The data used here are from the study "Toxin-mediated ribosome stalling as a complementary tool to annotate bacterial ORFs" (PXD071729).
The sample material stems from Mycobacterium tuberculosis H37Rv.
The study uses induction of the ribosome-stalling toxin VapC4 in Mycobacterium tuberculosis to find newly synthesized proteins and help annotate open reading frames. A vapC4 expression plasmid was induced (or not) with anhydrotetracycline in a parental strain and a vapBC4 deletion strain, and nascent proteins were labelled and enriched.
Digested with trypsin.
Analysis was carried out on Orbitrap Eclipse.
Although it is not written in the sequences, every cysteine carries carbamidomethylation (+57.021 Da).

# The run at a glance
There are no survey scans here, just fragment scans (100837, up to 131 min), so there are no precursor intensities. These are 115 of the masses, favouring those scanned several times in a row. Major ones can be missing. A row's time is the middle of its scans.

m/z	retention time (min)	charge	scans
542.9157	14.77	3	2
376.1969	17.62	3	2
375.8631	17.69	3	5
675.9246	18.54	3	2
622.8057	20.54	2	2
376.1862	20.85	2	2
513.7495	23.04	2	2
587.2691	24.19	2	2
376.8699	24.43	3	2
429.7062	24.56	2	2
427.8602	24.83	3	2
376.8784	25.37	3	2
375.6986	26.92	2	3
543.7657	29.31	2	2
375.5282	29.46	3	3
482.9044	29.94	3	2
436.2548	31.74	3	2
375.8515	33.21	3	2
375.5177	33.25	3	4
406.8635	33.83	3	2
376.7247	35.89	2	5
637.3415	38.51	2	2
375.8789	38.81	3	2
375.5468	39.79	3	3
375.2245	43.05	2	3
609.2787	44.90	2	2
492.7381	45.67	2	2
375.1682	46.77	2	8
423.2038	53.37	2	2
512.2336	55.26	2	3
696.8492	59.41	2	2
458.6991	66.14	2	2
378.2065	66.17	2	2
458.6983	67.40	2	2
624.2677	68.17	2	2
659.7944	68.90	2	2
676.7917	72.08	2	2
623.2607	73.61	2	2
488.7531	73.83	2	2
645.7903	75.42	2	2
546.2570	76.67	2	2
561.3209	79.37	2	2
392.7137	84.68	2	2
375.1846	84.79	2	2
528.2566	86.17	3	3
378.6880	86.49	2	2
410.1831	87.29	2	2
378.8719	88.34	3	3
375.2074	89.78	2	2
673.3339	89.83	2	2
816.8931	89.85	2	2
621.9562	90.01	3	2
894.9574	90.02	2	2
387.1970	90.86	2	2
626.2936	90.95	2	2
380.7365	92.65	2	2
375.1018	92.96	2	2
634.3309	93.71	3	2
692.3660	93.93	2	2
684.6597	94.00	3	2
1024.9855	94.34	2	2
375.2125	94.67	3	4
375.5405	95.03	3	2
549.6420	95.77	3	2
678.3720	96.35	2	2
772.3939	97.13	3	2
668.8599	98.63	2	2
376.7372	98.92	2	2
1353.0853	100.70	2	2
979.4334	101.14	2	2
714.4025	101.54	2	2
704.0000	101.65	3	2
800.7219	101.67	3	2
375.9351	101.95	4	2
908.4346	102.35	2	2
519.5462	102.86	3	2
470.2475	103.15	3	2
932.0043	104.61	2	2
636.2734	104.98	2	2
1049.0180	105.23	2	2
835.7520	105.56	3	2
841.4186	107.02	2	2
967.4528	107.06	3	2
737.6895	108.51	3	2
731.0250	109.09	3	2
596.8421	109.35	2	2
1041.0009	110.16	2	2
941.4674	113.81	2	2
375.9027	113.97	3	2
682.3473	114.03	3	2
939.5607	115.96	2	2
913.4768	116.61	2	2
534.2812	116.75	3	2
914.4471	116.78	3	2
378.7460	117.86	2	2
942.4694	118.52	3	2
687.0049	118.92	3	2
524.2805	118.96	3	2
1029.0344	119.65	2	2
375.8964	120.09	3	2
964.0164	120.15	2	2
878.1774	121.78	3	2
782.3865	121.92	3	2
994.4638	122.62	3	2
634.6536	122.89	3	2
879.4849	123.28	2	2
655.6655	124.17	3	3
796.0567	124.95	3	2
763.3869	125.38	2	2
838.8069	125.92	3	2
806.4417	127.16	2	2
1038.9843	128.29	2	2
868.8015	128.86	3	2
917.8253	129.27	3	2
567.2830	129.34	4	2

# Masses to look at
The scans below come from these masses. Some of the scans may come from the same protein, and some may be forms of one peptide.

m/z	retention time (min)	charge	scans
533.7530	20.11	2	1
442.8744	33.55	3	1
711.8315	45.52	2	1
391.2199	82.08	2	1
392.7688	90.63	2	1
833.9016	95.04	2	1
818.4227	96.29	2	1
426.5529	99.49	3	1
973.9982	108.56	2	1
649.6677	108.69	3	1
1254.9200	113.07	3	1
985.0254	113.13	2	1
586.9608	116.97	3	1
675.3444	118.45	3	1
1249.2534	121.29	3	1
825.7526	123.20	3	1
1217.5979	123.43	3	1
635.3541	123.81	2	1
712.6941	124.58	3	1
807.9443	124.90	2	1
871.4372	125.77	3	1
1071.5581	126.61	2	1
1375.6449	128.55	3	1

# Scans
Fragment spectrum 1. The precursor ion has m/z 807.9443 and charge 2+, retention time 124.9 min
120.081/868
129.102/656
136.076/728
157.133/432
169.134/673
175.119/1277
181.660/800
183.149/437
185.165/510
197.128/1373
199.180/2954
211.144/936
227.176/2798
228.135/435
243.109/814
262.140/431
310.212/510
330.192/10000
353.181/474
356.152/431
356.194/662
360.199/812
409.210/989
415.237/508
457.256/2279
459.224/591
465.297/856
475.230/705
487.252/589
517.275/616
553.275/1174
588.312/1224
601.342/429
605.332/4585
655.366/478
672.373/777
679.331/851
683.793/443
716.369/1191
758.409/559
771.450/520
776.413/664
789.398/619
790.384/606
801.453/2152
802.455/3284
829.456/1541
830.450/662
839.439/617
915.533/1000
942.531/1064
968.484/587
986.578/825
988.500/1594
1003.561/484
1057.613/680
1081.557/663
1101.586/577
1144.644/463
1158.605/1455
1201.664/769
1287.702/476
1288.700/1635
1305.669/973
Peak assignments:
988.500 y11
1158.605 y13
197.128 b2
175.119 y1
1305.669 y14
120.081 imm(F)
672.373 y8
169.134 a2
1101.586 y12
758.409 y16++
771.450 y9
310.212 b3
601.342 y7
Proposed peptides:
* VPLFGLGCVAGAAGVAR - 99%
From: Polyketide synthase-like Pks10 (pks10, P9WPF5)
Probably co-isolated: LLVSGSAALPVPVFDK, charge 2, m/z 806.97; its peaks: b2 227.176, y2 262.140, y3 409.210, y5 605.332, y7 801.453, y13 1287.702

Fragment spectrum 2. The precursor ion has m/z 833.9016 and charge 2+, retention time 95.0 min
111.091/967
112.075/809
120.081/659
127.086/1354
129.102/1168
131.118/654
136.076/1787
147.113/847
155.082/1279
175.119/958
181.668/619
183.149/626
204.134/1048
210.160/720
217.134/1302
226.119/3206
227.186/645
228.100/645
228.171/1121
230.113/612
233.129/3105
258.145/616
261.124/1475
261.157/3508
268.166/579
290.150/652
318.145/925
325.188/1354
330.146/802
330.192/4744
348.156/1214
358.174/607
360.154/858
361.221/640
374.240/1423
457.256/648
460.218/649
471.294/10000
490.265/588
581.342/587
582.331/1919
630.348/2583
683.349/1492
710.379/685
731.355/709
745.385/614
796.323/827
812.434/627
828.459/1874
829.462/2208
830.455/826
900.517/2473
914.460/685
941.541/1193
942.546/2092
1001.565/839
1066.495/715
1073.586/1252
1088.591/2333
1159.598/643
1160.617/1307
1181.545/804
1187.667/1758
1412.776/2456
Peak assignments:
630.348 y6
136.076 imm(Y)
129.102 y1-H2O
147.113 y1
1181.545 y11
1066.495 y10
120.081 imm(F)
258.145 y2-H2O
745.385 y7
Proposed peptides:
* LQPFDGYTDPVASEK - 90%
From: Medium/long-chain-fatty-acid--CoA ligase FadD6 (fadD6, O05307)
Probably co-isolated: STGPYSMITQQPLGGK, charge 2, m/z 832.92; its peaks: y2 204.134, y3 261.157, y4 374.240, y5 471.294, y8 828.459, y9 941.541

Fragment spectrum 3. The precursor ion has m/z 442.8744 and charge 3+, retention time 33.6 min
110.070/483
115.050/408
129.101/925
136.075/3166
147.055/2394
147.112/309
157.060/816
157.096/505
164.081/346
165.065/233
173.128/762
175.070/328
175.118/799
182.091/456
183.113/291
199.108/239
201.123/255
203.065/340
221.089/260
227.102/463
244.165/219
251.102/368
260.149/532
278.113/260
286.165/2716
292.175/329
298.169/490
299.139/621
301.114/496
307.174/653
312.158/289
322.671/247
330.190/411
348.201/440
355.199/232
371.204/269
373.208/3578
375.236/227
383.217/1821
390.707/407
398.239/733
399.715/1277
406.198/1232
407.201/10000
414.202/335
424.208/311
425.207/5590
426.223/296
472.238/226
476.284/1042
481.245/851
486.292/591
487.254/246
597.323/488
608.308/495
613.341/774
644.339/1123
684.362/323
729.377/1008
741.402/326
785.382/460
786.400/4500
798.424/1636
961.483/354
Peak assignments:
136.075 imm(Y)
798.424 y8
399.715 y8++
476.284 y4
481.245 y9++
175.118 y1
613.341 y5
307.174 y5++
298.169 y5-H2O++
110.070 imm(H)
390.707 y8-H2O++
961.483 y9
203.065 b2
175.070 a2
741.402 y7
371.204 y7++
278.113 internal YGG
375.236 y3
472.238 y9-H2O++
Proposed peptides:
* SDYYGGAHTTVR - 99%
From: Medium/long-chain-fatty-acid--CoA ligase FadD6 (fadD6, O05307)
Probably co-isolated: VGDQLPEK, charge 2, m/z 443.24; its peaks: y1 147.112, b2 157.096, y3 373.208, y4 486.292, y6 729.377, y7 786.400

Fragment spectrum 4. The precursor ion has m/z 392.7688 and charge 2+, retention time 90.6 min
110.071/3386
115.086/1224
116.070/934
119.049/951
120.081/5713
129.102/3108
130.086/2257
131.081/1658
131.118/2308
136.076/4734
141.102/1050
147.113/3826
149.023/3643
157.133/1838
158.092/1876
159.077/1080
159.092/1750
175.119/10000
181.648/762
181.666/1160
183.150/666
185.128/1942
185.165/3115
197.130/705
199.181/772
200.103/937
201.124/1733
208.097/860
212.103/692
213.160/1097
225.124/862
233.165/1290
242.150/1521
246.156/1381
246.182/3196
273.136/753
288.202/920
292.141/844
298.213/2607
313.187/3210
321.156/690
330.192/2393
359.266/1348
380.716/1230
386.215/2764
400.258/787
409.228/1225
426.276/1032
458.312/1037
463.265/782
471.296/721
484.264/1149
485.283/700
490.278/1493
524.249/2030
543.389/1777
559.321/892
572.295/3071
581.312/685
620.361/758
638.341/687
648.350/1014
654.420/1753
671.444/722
Peak assignments:
147.113 y1
313.187 b3
246.182 y2
129.102 y1-H2O
130.086 y1-NH3
543.389 y5
654.420 y6-NH3
242.150 b2
359.266 y3
426.276 b4
225.124 b2-NH3
671.444 y6
Proposed peptides:
* LQAIIVK - 99%
From: Probable acyl-CoA dehydrogenase FadE23 (fadE23, P95186)

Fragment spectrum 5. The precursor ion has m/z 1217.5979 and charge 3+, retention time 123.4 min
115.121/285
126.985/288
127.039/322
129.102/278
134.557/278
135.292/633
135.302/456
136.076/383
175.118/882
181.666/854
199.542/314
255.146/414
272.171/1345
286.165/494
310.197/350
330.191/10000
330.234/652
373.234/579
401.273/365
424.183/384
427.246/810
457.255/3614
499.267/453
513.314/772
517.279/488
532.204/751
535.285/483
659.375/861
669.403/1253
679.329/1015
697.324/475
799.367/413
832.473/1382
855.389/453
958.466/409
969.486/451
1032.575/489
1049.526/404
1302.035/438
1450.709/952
Peak assignments:
832.473 y7
272.171 y2
669.403 y6
1450.709 y12
175.118 y1
513.314 y4
1032.575 y9
697.324 b6-NH3
969.486 b9-H2O
255.146 y2-NH3
136.076 imm(Y)
Proposed peptides:
* WKGENVATTQVEAALASDQTVEECTVYGVQIPR via the M+1 peak - 55%
From: Medium/long-chain-fatty-acid--CoA ligase FadD6 (fadD6, O05307), if the peptide is right

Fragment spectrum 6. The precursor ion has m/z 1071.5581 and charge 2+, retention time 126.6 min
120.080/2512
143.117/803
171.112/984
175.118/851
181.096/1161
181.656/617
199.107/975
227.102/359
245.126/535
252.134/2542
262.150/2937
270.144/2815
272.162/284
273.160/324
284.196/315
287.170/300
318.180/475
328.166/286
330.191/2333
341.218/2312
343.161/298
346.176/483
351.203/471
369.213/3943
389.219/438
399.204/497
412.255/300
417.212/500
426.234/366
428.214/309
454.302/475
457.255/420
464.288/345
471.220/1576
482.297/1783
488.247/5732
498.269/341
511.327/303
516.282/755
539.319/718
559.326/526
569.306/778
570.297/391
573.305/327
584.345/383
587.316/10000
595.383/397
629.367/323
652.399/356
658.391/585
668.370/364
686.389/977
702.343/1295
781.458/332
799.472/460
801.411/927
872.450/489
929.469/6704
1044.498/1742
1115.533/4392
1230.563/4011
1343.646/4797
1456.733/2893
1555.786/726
Peak assignments:
587.316 b6
929.469 y9
488.247 y4
1343.646 y13
1115.533 y11
1230.563 y12
369.213 internal PTAV
262.150 y2
1456.733 y14
270.144 internal PTA
252.134 internal PTA-H2O
120.080 imm(F)
482.297 internal PTAVI
1044.498 y10
471.220 y4-NH3
702.343 y6
181.096 internal PT-H2O
171.112 b2
686.389 b7
199.107 internal PT
801.411 y7
175.118 y1
143.117 a2
569.306 b6-H2O
516.282 b5
1555.786 b16
658.391 a7
245.126 y2-NH3
559.326 a6
417.212 internal FPTA
872.450 y8
346.176 internal FPT
318.180 b3
799.472 b8
595.383 internal PTAVII
668.370 b7-H2O
227.102 internal PE
498.269 b5-H2O
781.458 b8-H2O
284.196 internal AVI
343.161 internal DGAV
328.166 internal FPT-H2O
272.162 internal TAV
Proposed peptides:
* GIFPTAVIIDADGAVDVPESR - 99%
From: Proteasome subunit beta (prcB, P9WHT9)

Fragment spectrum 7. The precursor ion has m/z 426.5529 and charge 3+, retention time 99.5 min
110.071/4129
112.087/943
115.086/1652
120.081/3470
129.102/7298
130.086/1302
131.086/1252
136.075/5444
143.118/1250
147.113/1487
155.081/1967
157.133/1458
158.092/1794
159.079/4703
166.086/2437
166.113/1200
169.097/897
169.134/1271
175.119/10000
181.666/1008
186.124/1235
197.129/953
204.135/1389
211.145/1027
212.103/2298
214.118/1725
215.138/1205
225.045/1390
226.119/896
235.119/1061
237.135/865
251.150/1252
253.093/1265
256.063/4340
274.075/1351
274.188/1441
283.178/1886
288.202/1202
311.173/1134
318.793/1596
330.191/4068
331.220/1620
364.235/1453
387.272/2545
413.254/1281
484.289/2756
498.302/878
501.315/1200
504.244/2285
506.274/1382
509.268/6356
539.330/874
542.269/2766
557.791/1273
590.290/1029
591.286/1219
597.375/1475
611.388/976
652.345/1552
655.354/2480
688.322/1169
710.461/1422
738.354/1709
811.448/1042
Peak assignments:
175.119 y1
509.268 y10++
136.075 imm(Y)
212.103 internal PGG
158.092 y1-NH3
214.118 internal GGV
331.220 y2
557.791 y11++
166.113 y2++
688.322 y6-NH3
311.173 internal PGGV
112.087 imm(R-NH3)
Proposed peptides:
* YPGGVVMAGDRR - 90%
From: Proteasome subunit beta (prcB, P9WHT9)

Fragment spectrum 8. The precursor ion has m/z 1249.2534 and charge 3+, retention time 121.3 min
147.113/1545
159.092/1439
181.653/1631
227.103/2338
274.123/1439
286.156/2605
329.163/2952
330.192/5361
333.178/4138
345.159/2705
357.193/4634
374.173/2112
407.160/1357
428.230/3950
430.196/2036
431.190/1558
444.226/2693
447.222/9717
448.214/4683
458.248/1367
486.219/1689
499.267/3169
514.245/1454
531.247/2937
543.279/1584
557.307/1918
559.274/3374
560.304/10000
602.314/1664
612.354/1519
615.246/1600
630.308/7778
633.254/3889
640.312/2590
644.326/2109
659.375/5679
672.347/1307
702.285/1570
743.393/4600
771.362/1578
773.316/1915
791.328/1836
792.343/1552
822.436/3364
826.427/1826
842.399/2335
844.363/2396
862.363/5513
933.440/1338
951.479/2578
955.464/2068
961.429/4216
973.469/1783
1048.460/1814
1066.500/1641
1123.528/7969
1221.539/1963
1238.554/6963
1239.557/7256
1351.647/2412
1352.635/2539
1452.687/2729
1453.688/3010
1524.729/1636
Peak assignments:
560.304 y5
447.222 y4
1123.528 y10
630.308 b6
1239.557 y11 isotope
1238.554 y11
659.375 y6
330.192 y6++
357.193 b3
743.393 b7
333.178 y3
428.230 b4
633.254 internal PEFGSD
559.274 b5
822.436 y7
1453.688 y13 isotope
329.163 internal WAA
1452.687 y13
345.159 internal AAMA
286.156 b2
951.479 y8
1351.647 y12
227.103 internal EP
374.173 internal PEF
955.464 b9-H2O
430.196 y4-NH3
1221.539 y11-NH3
826.427 b8-H2O
602.314 a6
1066.500 y9
543.279 y5-NH3
431.190 internal PEFG
147.113 y1
159.092 imm(W)
274.123 internal AAM
407.160 internal FGSD
Proposed peptides:
* VWAAMAITEPEFGSDSAAVSTTATLDGDEYVINGEK - 99%
From: Probable acyl-CoA dehydrogenase FadE23 (fadE23, P95186)

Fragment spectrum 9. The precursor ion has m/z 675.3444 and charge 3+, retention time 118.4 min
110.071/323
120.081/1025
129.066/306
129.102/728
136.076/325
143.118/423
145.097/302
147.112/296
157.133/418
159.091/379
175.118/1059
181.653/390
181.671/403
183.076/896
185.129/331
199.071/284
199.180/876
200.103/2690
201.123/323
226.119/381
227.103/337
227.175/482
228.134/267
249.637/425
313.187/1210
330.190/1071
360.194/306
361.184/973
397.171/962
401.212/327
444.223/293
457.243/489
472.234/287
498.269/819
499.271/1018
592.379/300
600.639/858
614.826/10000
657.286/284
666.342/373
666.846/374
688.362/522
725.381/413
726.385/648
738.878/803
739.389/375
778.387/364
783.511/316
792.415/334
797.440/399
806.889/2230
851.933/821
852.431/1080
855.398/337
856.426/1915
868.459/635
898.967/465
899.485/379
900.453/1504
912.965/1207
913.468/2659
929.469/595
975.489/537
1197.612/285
Peak assignments:
614.826 y10++
200.103 b2
806.889 y14++
856.426 y15++
313.187 b3
912.965 y16++
852.431 b16-H2O++ isotope
175.118 y1
361.184 y3
183.076 b2-NH3
851.933 b16-H2O++
975.489 y8
688.362 y6
725.381 b13++
159.091 imm(W)
Proposed peptides:
* AQLVGPDDPRPW(+3.99)LVDGER - 85%
From: Conserved protein (Rv1875, O07754)

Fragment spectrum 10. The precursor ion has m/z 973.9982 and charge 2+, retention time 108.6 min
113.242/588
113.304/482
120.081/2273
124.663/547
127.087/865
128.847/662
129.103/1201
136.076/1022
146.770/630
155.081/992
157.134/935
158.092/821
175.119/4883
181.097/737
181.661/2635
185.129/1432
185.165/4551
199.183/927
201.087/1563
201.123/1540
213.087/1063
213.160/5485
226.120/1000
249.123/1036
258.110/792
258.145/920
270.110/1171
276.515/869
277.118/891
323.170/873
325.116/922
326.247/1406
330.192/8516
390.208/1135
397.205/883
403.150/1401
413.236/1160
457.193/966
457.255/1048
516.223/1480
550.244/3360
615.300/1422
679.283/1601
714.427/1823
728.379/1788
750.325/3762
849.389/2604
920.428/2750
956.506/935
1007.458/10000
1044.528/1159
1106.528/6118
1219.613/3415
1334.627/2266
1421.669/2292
Peak assignments:
1007.458 y10
1106.528 y11
213.160 b2
175.119 y1
185.165 a2
750.325 y7
1219.613 y12
550.244 y5
920.428 y9
849.389 y8
1421.669 y14
1334.627 y13
728.379 b7
679.283 y6
201.087 internal AE
185.129 internal IA
326.247 b3
390.208 y4
157.134 internal IA-CO
258.145 internal VSA
158.092 y1-NH3
Proposed peptides:
* VLIAESDLVSAVAECGASR - 99%
From: Medium/long-chain-fatty-acid--CoA ligase FadD6 (fadD6, O05307)

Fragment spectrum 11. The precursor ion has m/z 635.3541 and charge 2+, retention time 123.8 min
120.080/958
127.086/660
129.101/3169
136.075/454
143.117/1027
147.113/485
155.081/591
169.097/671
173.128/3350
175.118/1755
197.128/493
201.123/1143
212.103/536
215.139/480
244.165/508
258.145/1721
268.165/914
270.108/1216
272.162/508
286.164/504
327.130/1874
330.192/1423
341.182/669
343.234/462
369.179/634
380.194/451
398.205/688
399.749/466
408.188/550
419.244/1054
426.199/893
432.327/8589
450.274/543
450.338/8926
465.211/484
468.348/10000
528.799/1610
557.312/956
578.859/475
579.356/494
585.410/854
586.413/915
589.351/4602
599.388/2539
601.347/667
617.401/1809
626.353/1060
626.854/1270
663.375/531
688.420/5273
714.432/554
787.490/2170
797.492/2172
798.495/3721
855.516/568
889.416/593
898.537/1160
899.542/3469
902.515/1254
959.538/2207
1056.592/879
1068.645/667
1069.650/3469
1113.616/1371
Peak assignments:
688.420 y6
589.351 y5
129.101 a2
959.538 y9
787.490 y7
327.130 internal GPGD
175.118 y1
528.799 y10++
1113.616 y11
626.854 precursor-H2O++ isotope
902.515 y8
270.108 internal PGD
626.353 precursor-H2O++
419.244 y3
557.312 y11++
1056.592 y10
369.179 internal PGDV
212.103 internal GPG
465.211 b6-H2O
Proposed peptides:
* GVGPGDVVGIMLR - 99%
From: Medium/long-chain-fatty-acid--CoA ligase FadD6 (fadD6, O05307)

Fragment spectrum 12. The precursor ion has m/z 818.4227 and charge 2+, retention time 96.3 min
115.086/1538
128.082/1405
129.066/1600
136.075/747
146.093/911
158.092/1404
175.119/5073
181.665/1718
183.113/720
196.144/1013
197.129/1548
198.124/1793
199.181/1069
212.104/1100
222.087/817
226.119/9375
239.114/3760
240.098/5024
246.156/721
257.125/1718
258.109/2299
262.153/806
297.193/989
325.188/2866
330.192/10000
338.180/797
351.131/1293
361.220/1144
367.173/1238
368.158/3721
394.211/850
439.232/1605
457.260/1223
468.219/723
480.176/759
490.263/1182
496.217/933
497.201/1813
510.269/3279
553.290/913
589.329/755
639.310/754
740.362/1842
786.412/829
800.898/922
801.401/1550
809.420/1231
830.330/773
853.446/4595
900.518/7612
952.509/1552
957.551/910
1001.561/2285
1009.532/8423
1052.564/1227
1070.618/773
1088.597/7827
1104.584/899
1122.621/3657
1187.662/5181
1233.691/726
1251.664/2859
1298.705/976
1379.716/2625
Peak assignments:
1009.532 y9
175.119 y1
240.098 b2-NH3
853.446 y7
239.114 b2-H2O
368.158 b3-NH3
1122.621 y10
510.269 y4
1251.664 y11
1379.716 y12
258.109 internal QE
740.362 y6
497.201 b4-NH3
257.125 b2
439.232 y3
952.509 y8
158.092 y1-NH3
367.173 b3-H2O
809.420 precursor-H2O++
496.217 b4-H2O
338.180 y2
639.310 y5
136.075 imm(Y)
Proposed peptides:
* QQQELGVLTEATYR - 99%
From: Encapsulin nanocompartment protein Rv1762c (Rv1762c, O06797)

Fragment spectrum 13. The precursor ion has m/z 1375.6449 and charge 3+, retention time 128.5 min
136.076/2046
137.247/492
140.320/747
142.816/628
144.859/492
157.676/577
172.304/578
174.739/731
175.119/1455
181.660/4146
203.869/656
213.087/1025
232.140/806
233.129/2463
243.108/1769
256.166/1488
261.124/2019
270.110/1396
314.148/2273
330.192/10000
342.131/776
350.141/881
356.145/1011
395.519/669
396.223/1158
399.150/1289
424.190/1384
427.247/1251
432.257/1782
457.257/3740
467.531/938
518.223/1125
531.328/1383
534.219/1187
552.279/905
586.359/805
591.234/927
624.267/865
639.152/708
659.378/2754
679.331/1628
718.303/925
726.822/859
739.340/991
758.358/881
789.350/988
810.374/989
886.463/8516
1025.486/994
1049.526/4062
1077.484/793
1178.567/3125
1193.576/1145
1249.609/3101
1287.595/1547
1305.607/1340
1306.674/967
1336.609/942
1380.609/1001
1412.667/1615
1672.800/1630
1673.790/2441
Peak assignments:
886.463 y8
1049.526 y9
1178.567 y10
1249.609 y11
1673.790 y14 isotope
314.148 b3
136.076 imm(Y)
432.257 y4
243.108 b2
1672.800 y14
1412.667 y12
1287.595 b12
175.119 y1
270.110 internal GPD
531.328 y5
399.150 internal GPDE
356.145 internal PEE
624.267 internal PYYAE
232.140 y2
586.359 internal PLYVL
342.131 internal EDP
Proposed peptides:
* NQAYGADIEDPLYVLAGPDEGYVPYYAEYPEEVSLGR via the M+2 peak - 90%
From: Medium/long-chain-fatty-acid--CoA ligase FadD6 (fadD6, O05307)

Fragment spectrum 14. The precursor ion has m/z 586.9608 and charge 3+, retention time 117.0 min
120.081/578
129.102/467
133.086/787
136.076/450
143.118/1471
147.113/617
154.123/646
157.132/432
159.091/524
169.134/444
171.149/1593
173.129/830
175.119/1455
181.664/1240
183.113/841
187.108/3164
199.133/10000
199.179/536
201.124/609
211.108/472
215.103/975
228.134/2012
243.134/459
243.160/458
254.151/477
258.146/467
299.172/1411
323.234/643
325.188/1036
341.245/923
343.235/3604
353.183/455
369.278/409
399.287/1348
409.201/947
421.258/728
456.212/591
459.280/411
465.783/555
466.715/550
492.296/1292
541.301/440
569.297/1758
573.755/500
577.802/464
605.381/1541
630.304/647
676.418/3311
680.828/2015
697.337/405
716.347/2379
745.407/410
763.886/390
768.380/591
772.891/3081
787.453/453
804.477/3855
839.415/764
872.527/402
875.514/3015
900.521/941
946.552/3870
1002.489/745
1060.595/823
Peak assignments:
187.108 a2
772.891 y13++
716.347 y12++
680.828 y11++
175.119 y1
215.103 b2
409.201 y6++
630.304 y10++
466.715 y7++
459.280 y3
763.886 y13-H2O++
Proposed peptides:
* DVLATLVDDQDDQRR - 99%
From: Conserved protein (Rv3091, I6YB49)
Probably co-isolated: LNAAQALAFVR, charge 2, m/z 587.34; its peaks: b2 228.134, b3 299.172, y3 421.258, y4 492.296, y5 605.381, y6 676.418, y7 804.477, y8 875.514, y9 946.552, y10 1060.595

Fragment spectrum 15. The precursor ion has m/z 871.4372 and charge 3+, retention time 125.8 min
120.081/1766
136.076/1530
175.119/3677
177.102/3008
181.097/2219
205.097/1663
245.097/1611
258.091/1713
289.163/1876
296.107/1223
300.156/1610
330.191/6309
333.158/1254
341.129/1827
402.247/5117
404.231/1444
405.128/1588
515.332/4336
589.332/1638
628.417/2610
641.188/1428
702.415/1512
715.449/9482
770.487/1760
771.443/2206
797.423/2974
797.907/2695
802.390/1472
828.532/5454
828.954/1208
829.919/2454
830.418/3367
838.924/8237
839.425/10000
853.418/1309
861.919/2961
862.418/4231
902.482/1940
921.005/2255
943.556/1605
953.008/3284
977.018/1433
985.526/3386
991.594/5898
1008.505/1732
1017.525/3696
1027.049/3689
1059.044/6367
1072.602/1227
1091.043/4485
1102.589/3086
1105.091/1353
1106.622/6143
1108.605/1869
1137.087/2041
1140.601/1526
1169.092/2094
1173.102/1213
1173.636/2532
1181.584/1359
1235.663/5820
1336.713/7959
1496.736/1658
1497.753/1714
Peak assignments:
1059.044 y20-CH4SO++
402.247 y4
1091.043 y20++
1017.525 y19++
175.119 y1
985.526 y19-CH4SO++
953.008 y18++
177.102 a2
921.005 y18-CH4SO++
771.443 y15++
1169.092 y22++
1137.087 y22-CH4SO++
902.482 y17++
120.081 imm(F)
205.097 b2
333.158 b4
828.954 y16++
Proposed peptides:
* GFAGVM(+15.99)ETFDNTRPIVAAM(+15.99)AVGIGR - 90%
From: Probable acyl-CoA dehydrogenase FadE23 (fadE23, P95186)
Probably co-isolated: M(+15.99)PCTEDYLSLILNR, charge 2, m/z 870.92; its peaks: b2 245.097, y2 289.163, b3 405.128, y4 515.332, y5 628.417, y6 715.449, y7 828.532, y8 991.594, y9 1106.622, y10 1235.663, y11 1336.713, y12 1496.736

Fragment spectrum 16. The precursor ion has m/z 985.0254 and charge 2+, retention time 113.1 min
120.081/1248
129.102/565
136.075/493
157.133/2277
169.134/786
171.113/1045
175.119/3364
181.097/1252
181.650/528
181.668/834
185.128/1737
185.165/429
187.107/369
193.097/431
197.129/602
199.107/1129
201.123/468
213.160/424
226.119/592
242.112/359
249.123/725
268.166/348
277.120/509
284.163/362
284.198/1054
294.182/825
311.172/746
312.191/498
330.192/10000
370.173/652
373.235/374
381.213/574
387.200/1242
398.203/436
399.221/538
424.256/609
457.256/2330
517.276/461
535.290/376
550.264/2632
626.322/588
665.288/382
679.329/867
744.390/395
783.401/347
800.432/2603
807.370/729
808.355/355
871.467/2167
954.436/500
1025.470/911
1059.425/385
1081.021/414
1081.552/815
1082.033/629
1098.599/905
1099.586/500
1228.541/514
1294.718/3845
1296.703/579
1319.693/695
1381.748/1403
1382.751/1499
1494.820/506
Peak assignments:
1294.718 y13
175.119 y1
800.432 y8
871.467 b8
1382.751 y14 isotope
1381.748 y14
120.081 imm(F)
1098.599 b10
294.182 internal PTL-H2O
1081.552 b10-NH3
311.172 internal PVN
249.123 a2
424.256 internal PVNL
277.120 b2
1494.820 y15
312.191 internal PTL
398.203 internal SPVN
284.163 internal SPV
783.401 y8-NH3
Proposed peptides:
* FEPTLSPVNLAPSAAAIDR - 90%
From: Conserved protein (Rv3091, I6YB49)

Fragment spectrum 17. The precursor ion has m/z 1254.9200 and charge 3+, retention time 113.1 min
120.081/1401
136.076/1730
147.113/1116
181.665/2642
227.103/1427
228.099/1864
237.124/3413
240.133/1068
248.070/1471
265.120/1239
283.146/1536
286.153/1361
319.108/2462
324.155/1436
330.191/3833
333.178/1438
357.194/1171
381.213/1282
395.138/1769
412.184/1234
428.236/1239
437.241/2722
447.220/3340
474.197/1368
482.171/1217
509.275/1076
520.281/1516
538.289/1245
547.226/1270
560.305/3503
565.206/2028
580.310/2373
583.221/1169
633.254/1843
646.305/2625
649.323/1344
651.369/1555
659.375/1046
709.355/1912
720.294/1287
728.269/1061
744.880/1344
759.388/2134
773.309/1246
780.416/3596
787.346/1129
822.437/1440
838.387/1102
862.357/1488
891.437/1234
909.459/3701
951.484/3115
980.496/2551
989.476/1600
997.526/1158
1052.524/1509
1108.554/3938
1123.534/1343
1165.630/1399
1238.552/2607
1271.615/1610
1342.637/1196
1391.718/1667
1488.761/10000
Peak assignments:
330.191 y6++
560.305 y5
447.220 y4
951.484 y8
646.305 b6
1238.552 y11
759.388 b7
633.254 internal PEFGSD
136.076 imm(Y)
989.476 b9
822.437 y7
333.178 y3
120.081 imm(F)
286.153 b2
1123.534 y10
428.236 b4
357.194 b3
147.113 y1
659.375 y6
Proposed peptides:
* VWAAM(+15.99)AITEPEFGSDSAAVSTTATLDGDEYVINGEK via the M+1 peak - 90%
From: Probable acyl-CoA dehydrogenase FadE23 (fadE23, P95186)

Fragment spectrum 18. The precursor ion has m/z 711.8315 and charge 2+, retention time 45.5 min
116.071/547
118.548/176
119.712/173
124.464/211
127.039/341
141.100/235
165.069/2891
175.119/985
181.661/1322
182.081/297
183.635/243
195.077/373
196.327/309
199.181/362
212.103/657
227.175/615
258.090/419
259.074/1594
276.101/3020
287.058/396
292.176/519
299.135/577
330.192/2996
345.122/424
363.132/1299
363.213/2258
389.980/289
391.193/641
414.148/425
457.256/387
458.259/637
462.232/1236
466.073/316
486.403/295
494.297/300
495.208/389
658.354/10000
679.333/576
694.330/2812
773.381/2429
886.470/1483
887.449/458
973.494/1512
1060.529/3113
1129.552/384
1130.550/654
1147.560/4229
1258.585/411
Peak assignments:
658.354 y6
1147.560 y11
1060.529 y10
276.101 b2
773.381 y7
259.074 b2-NH3
973.494 y9
886.470 y8
363.132 b3
462.232 y4
175.119 y1
212.103 b2-CH4SO
391.193 y3
299.135 b3-CH4SO
345.122 b3-H2O
258.090 b2-H2O
1258.585 y12-NH3
1129.552 y11-H2O
Proposed peptides:
* M(+15.99)QSSSLDPVASER - 99%
From: Encapsulin nanocompartment protein Rv1762c (Rv1762c, O06797)

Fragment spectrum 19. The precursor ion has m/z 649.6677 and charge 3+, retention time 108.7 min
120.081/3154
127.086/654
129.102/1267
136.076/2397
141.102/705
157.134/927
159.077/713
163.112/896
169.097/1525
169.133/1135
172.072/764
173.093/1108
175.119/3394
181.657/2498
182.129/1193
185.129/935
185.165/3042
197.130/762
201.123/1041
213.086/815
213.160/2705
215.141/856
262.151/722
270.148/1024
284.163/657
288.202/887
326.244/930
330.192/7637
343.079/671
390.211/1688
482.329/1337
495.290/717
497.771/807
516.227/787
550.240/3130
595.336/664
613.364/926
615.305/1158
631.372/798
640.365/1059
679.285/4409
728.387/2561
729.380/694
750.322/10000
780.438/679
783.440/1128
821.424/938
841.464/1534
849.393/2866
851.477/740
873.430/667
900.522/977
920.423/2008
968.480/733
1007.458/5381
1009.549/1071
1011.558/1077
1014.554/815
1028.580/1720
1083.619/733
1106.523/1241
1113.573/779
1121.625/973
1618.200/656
Same neutral mass as scan 10, at another charge and at about the same time. Shared peaks include scan 10's y4, y5, y6, y7, y8, y9, y10 and y11.
Peak assignments:
750.322 y7
1007.458 y10
679.285 y6
175.119 y1
550.240 y5
185.165 a2
849.393 y8
213.160 b2
728.387 b7
920.423 y9
390.211 y4
841.464 b8
1106.523 y11
1009.549 b10-H2O
185.129 internal IA
326.244 b3
157.134 internal IA-CO
613.364 b6
262.151 y2
159.077 internal SA
595.336 b6-H2O
Proposed peptides:
* VLIAESDLVSAVAECGASR - 99%
From: Medium/long-chain-fatty-acid--CoA ligase FadD6 (fadD6, O05307)

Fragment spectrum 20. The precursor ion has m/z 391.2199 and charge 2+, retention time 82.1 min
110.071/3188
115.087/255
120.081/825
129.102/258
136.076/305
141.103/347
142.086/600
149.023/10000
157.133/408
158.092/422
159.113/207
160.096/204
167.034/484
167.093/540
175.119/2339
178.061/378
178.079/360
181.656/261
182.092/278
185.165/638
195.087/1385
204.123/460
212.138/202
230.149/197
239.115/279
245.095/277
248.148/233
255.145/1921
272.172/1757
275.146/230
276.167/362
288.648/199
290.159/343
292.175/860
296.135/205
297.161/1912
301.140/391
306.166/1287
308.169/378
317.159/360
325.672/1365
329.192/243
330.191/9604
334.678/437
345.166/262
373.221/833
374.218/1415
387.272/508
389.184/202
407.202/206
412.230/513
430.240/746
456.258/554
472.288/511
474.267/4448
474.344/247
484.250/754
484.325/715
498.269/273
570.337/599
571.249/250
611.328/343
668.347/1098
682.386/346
Peak assignments:
474.267 y4
110.071 imm(H)
175.119 y1
297.161 y5-H2O++
325.672 y6-H2O++
306.166 y5++
668.347 y6
456.258 y4-H2O
334.678 y6++
158.092 y1-NH3
308.169 b3
290.159 b3-H2O
611.328 y5
Proposed peptides:
* LGHLADR - 85%
From: Uncharacterized protein (ERS007661_03699, A0A655FWK0)

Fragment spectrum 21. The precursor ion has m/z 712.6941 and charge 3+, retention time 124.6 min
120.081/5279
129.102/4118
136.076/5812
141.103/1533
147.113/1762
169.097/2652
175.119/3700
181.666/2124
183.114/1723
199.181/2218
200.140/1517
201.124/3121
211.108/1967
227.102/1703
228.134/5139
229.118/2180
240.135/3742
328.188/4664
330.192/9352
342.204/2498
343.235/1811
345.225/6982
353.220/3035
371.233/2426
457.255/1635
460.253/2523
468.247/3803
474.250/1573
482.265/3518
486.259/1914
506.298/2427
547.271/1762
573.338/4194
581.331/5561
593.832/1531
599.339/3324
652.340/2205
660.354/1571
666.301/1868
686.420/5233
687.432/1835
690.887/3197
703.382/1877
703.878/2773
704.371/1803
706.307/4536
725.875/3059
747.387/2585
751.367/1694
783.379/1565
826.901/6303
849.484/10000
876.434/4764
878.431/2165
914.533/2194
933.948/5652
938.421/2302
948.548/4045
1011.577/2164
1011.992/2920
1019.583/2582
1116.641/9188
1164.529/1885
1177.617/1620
Peak assignments:
826.901 y15++
933.948 y17++
120.081 imm(F)
876.434 y16++
175.119 y1
725.875 y13++
1011.992 y19++
652.340 y12++
474.250 y8++
783.379 y14++
Proposed peptides:
* LGVDVSDFAVADISDRDSVR - 99%
From: Possible oxidoreductase (Rv3725, O69692)
Probably co-isolated: VQFQSGGNNSPAVYLLDGLR, charge 3, m/z 712.37; its peaks: b2 228.134, y3 345.225, y4 460.253, y5 573.338, y6 686.420, y7 849.484, y8 948.548, y10 1116.641

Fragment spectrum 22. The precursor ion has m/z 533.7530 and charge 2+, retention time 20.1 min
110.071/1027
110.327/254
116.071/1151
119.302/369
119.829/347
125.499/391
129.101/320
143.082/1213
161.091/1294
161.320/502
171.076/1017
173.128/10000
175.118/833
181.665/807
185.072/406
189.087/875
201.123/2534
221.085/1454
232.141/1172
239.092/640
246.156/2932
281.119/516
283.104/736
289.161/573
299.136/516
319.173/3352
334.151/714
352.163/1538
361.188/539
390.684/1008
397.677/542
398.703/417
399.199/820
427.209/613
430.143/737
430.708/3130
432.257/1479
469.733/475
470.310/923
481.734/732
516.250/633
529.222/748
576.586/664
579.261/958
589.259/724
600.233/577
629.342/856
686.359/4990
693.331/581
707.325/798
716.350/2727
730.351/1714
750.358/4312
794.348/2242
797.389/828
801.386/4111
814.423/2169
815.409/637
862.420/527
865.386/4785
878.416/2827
Peak assignments:
686.359 y7-CH4SO
750.358 y7
319.173 y3
430.708 y8-H2O++
878.416 y8
814.423 y8-CH4SO
432.257 y4
161.091 a2
232.141 y2
171.076 b2-H2O
189.087 b2
629.342 y6-CH4SO
175.118 y1
693.331 y6
299.136 b3-H2O
Proposed peptides:
* STQGNM(+15.99)ISGR - 99%
From: Proteasome subunit beta (prcB, P9WHT9)

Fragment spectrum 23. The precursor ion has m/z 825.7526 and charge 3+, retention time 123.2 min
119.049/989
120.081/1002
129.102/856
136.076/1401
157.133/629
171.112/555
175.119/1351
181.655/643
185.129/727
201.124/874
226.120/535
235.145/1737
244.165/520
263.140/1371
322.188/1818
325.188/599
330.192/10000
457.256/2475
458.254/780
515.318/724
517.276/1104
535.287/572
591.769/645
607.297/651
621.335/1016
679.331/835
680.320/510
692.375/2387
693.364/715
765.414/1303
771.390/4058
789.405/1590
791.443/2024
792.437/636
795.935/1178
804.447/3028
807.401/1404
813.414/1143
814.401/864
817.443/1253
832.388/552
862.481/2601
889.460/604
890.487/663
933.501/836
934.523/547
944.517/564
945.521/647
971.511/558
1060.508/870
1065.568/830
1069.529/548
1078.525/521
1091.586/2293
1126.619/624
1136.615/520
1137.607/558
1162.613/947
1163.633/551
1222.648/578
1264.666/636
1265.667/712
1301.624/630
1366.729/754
Peak assignments:
862.481 y8
692.375 y6
1091.586 y11
791.443 y7
235.145 a2
136.076 imm(Y)
263.140 b2
175.119 y1
621.335 y5
120.081 imm(F)
1162.613 y12
458.254 y9-H2O++
Proposed peptides:
* VYITDDYTATGIAGTAAVAVEFAR - 90%
From: Proteasome subunit beta (prcB, P9WHT9)

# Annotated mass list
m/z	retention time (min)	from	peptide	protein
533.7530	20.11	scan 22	STQGNM(+15.99)ISGR	prcB
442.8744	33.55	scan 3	SDYYGGAHTTVR	fadD6
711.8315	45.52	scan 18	M(+15.99)QSSSLDPVASER	Rv1762c
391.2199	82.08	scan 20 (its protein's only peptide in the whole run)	LGHLADR	Uncharacterized protein (A0A655FWK0) (rests on one peptide)
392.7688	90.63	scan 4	LQAIIVK	fadE23
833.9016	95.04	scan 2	LQPFDGYTDPVASEK	fadD6
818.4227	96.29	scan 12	QQQELGVLTEATYR	Rv1762c
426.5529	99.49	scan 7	YPGGVVMAGDRR	prcB
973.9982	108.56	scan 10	VLIAESDLVSAVAECGASR	fadD6
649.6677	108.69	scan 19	VLIAESDLVSAVAECGASR	fadD6
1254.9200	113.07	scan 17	VWAAM(+15.99)AITEPEFGSDSAAVSTTATLDGDEYVINGEK via the M+1 peak	fadE23
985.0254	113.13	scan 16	FEPTLSPVNLAPSAAAIDR	Conserved protein (I6YB49)
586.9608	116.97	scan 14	DVLATLVDDQDDQRR	Conserved protein (I6YB49)
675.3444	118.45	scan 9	AQLVGPDDPRPW(+3.99)LVDGER	Conserved protein (O07754)
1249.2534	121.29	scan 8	VWAAMAITEPEFGSDSAAVSTTATLDGDEYVINGEK	fadE23
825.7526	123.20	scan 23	VYITDDYTATGIAGTAAVAVEFAR	prcB
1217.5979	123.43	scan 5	WKGENVATTQVEAALASDQTVEECTVYGVQIPR via the M+1 peak (uncertain)	fadD6, if the peptide is right
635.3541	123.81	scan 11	GVGPGDVVGIMLR	fadD6
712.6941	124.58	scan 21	LGVDVSDFAVADISDRDSVR	Possible oxidoreductase (O69692)
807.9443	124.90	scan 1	VPLFGLGCVAGAAGVAR	pks10
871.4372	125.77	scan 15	GFAGVM(+15.99)ETFDNTRPIVAAM(+15.99)AVGIGR	fadE23
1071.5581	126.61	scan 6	GIFPTAVIIDADGAVDVPESR	prcB
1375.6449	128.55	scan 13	NQAYGADIEDPLYVLAGPDEGYVPYYAEYPEEVSLGR via the M+2 peak	fadD6

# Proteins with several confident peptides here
- Scans 2, 3, 10, 11, 13 and 19: 5 peptides of Medium/long-chain-fatty-acid--CoA ligase FadD6 (fadD6, O05307). These scans cover residues 2-13, 93-105, 147-165, 410-424 and 557-593 of its 597 residues. Scan 5 may belong here too.
- Scans 4, 8, 15 and 17: 3 peptides of Probable acyl-CoA dehydrogenase FadE23 (fadE23, P95186). These scans cover residues 11-17, 127-162 and 243-267 of its 401 residues.
- Scans 6, 7, 22 and 23: 4 peptides of Proteasome subunit beta (prcB, P9WHT9). These scans cover residues 65-86, 91-114 and 246-266 of its 291 residues.
- Scans 12 and 18: 2 peptides of Encapsulin nanocompartment protein Rv1762c (Rv1762c, O06797). These scans cover residues 1-13 and 61-74 of its 262 residues.
- Scans 14 and 16: 2 peptides of Conserved protein (Rv3091, I6YB49). These scans cover residues 141-155 and 476-494 of its 563 residues.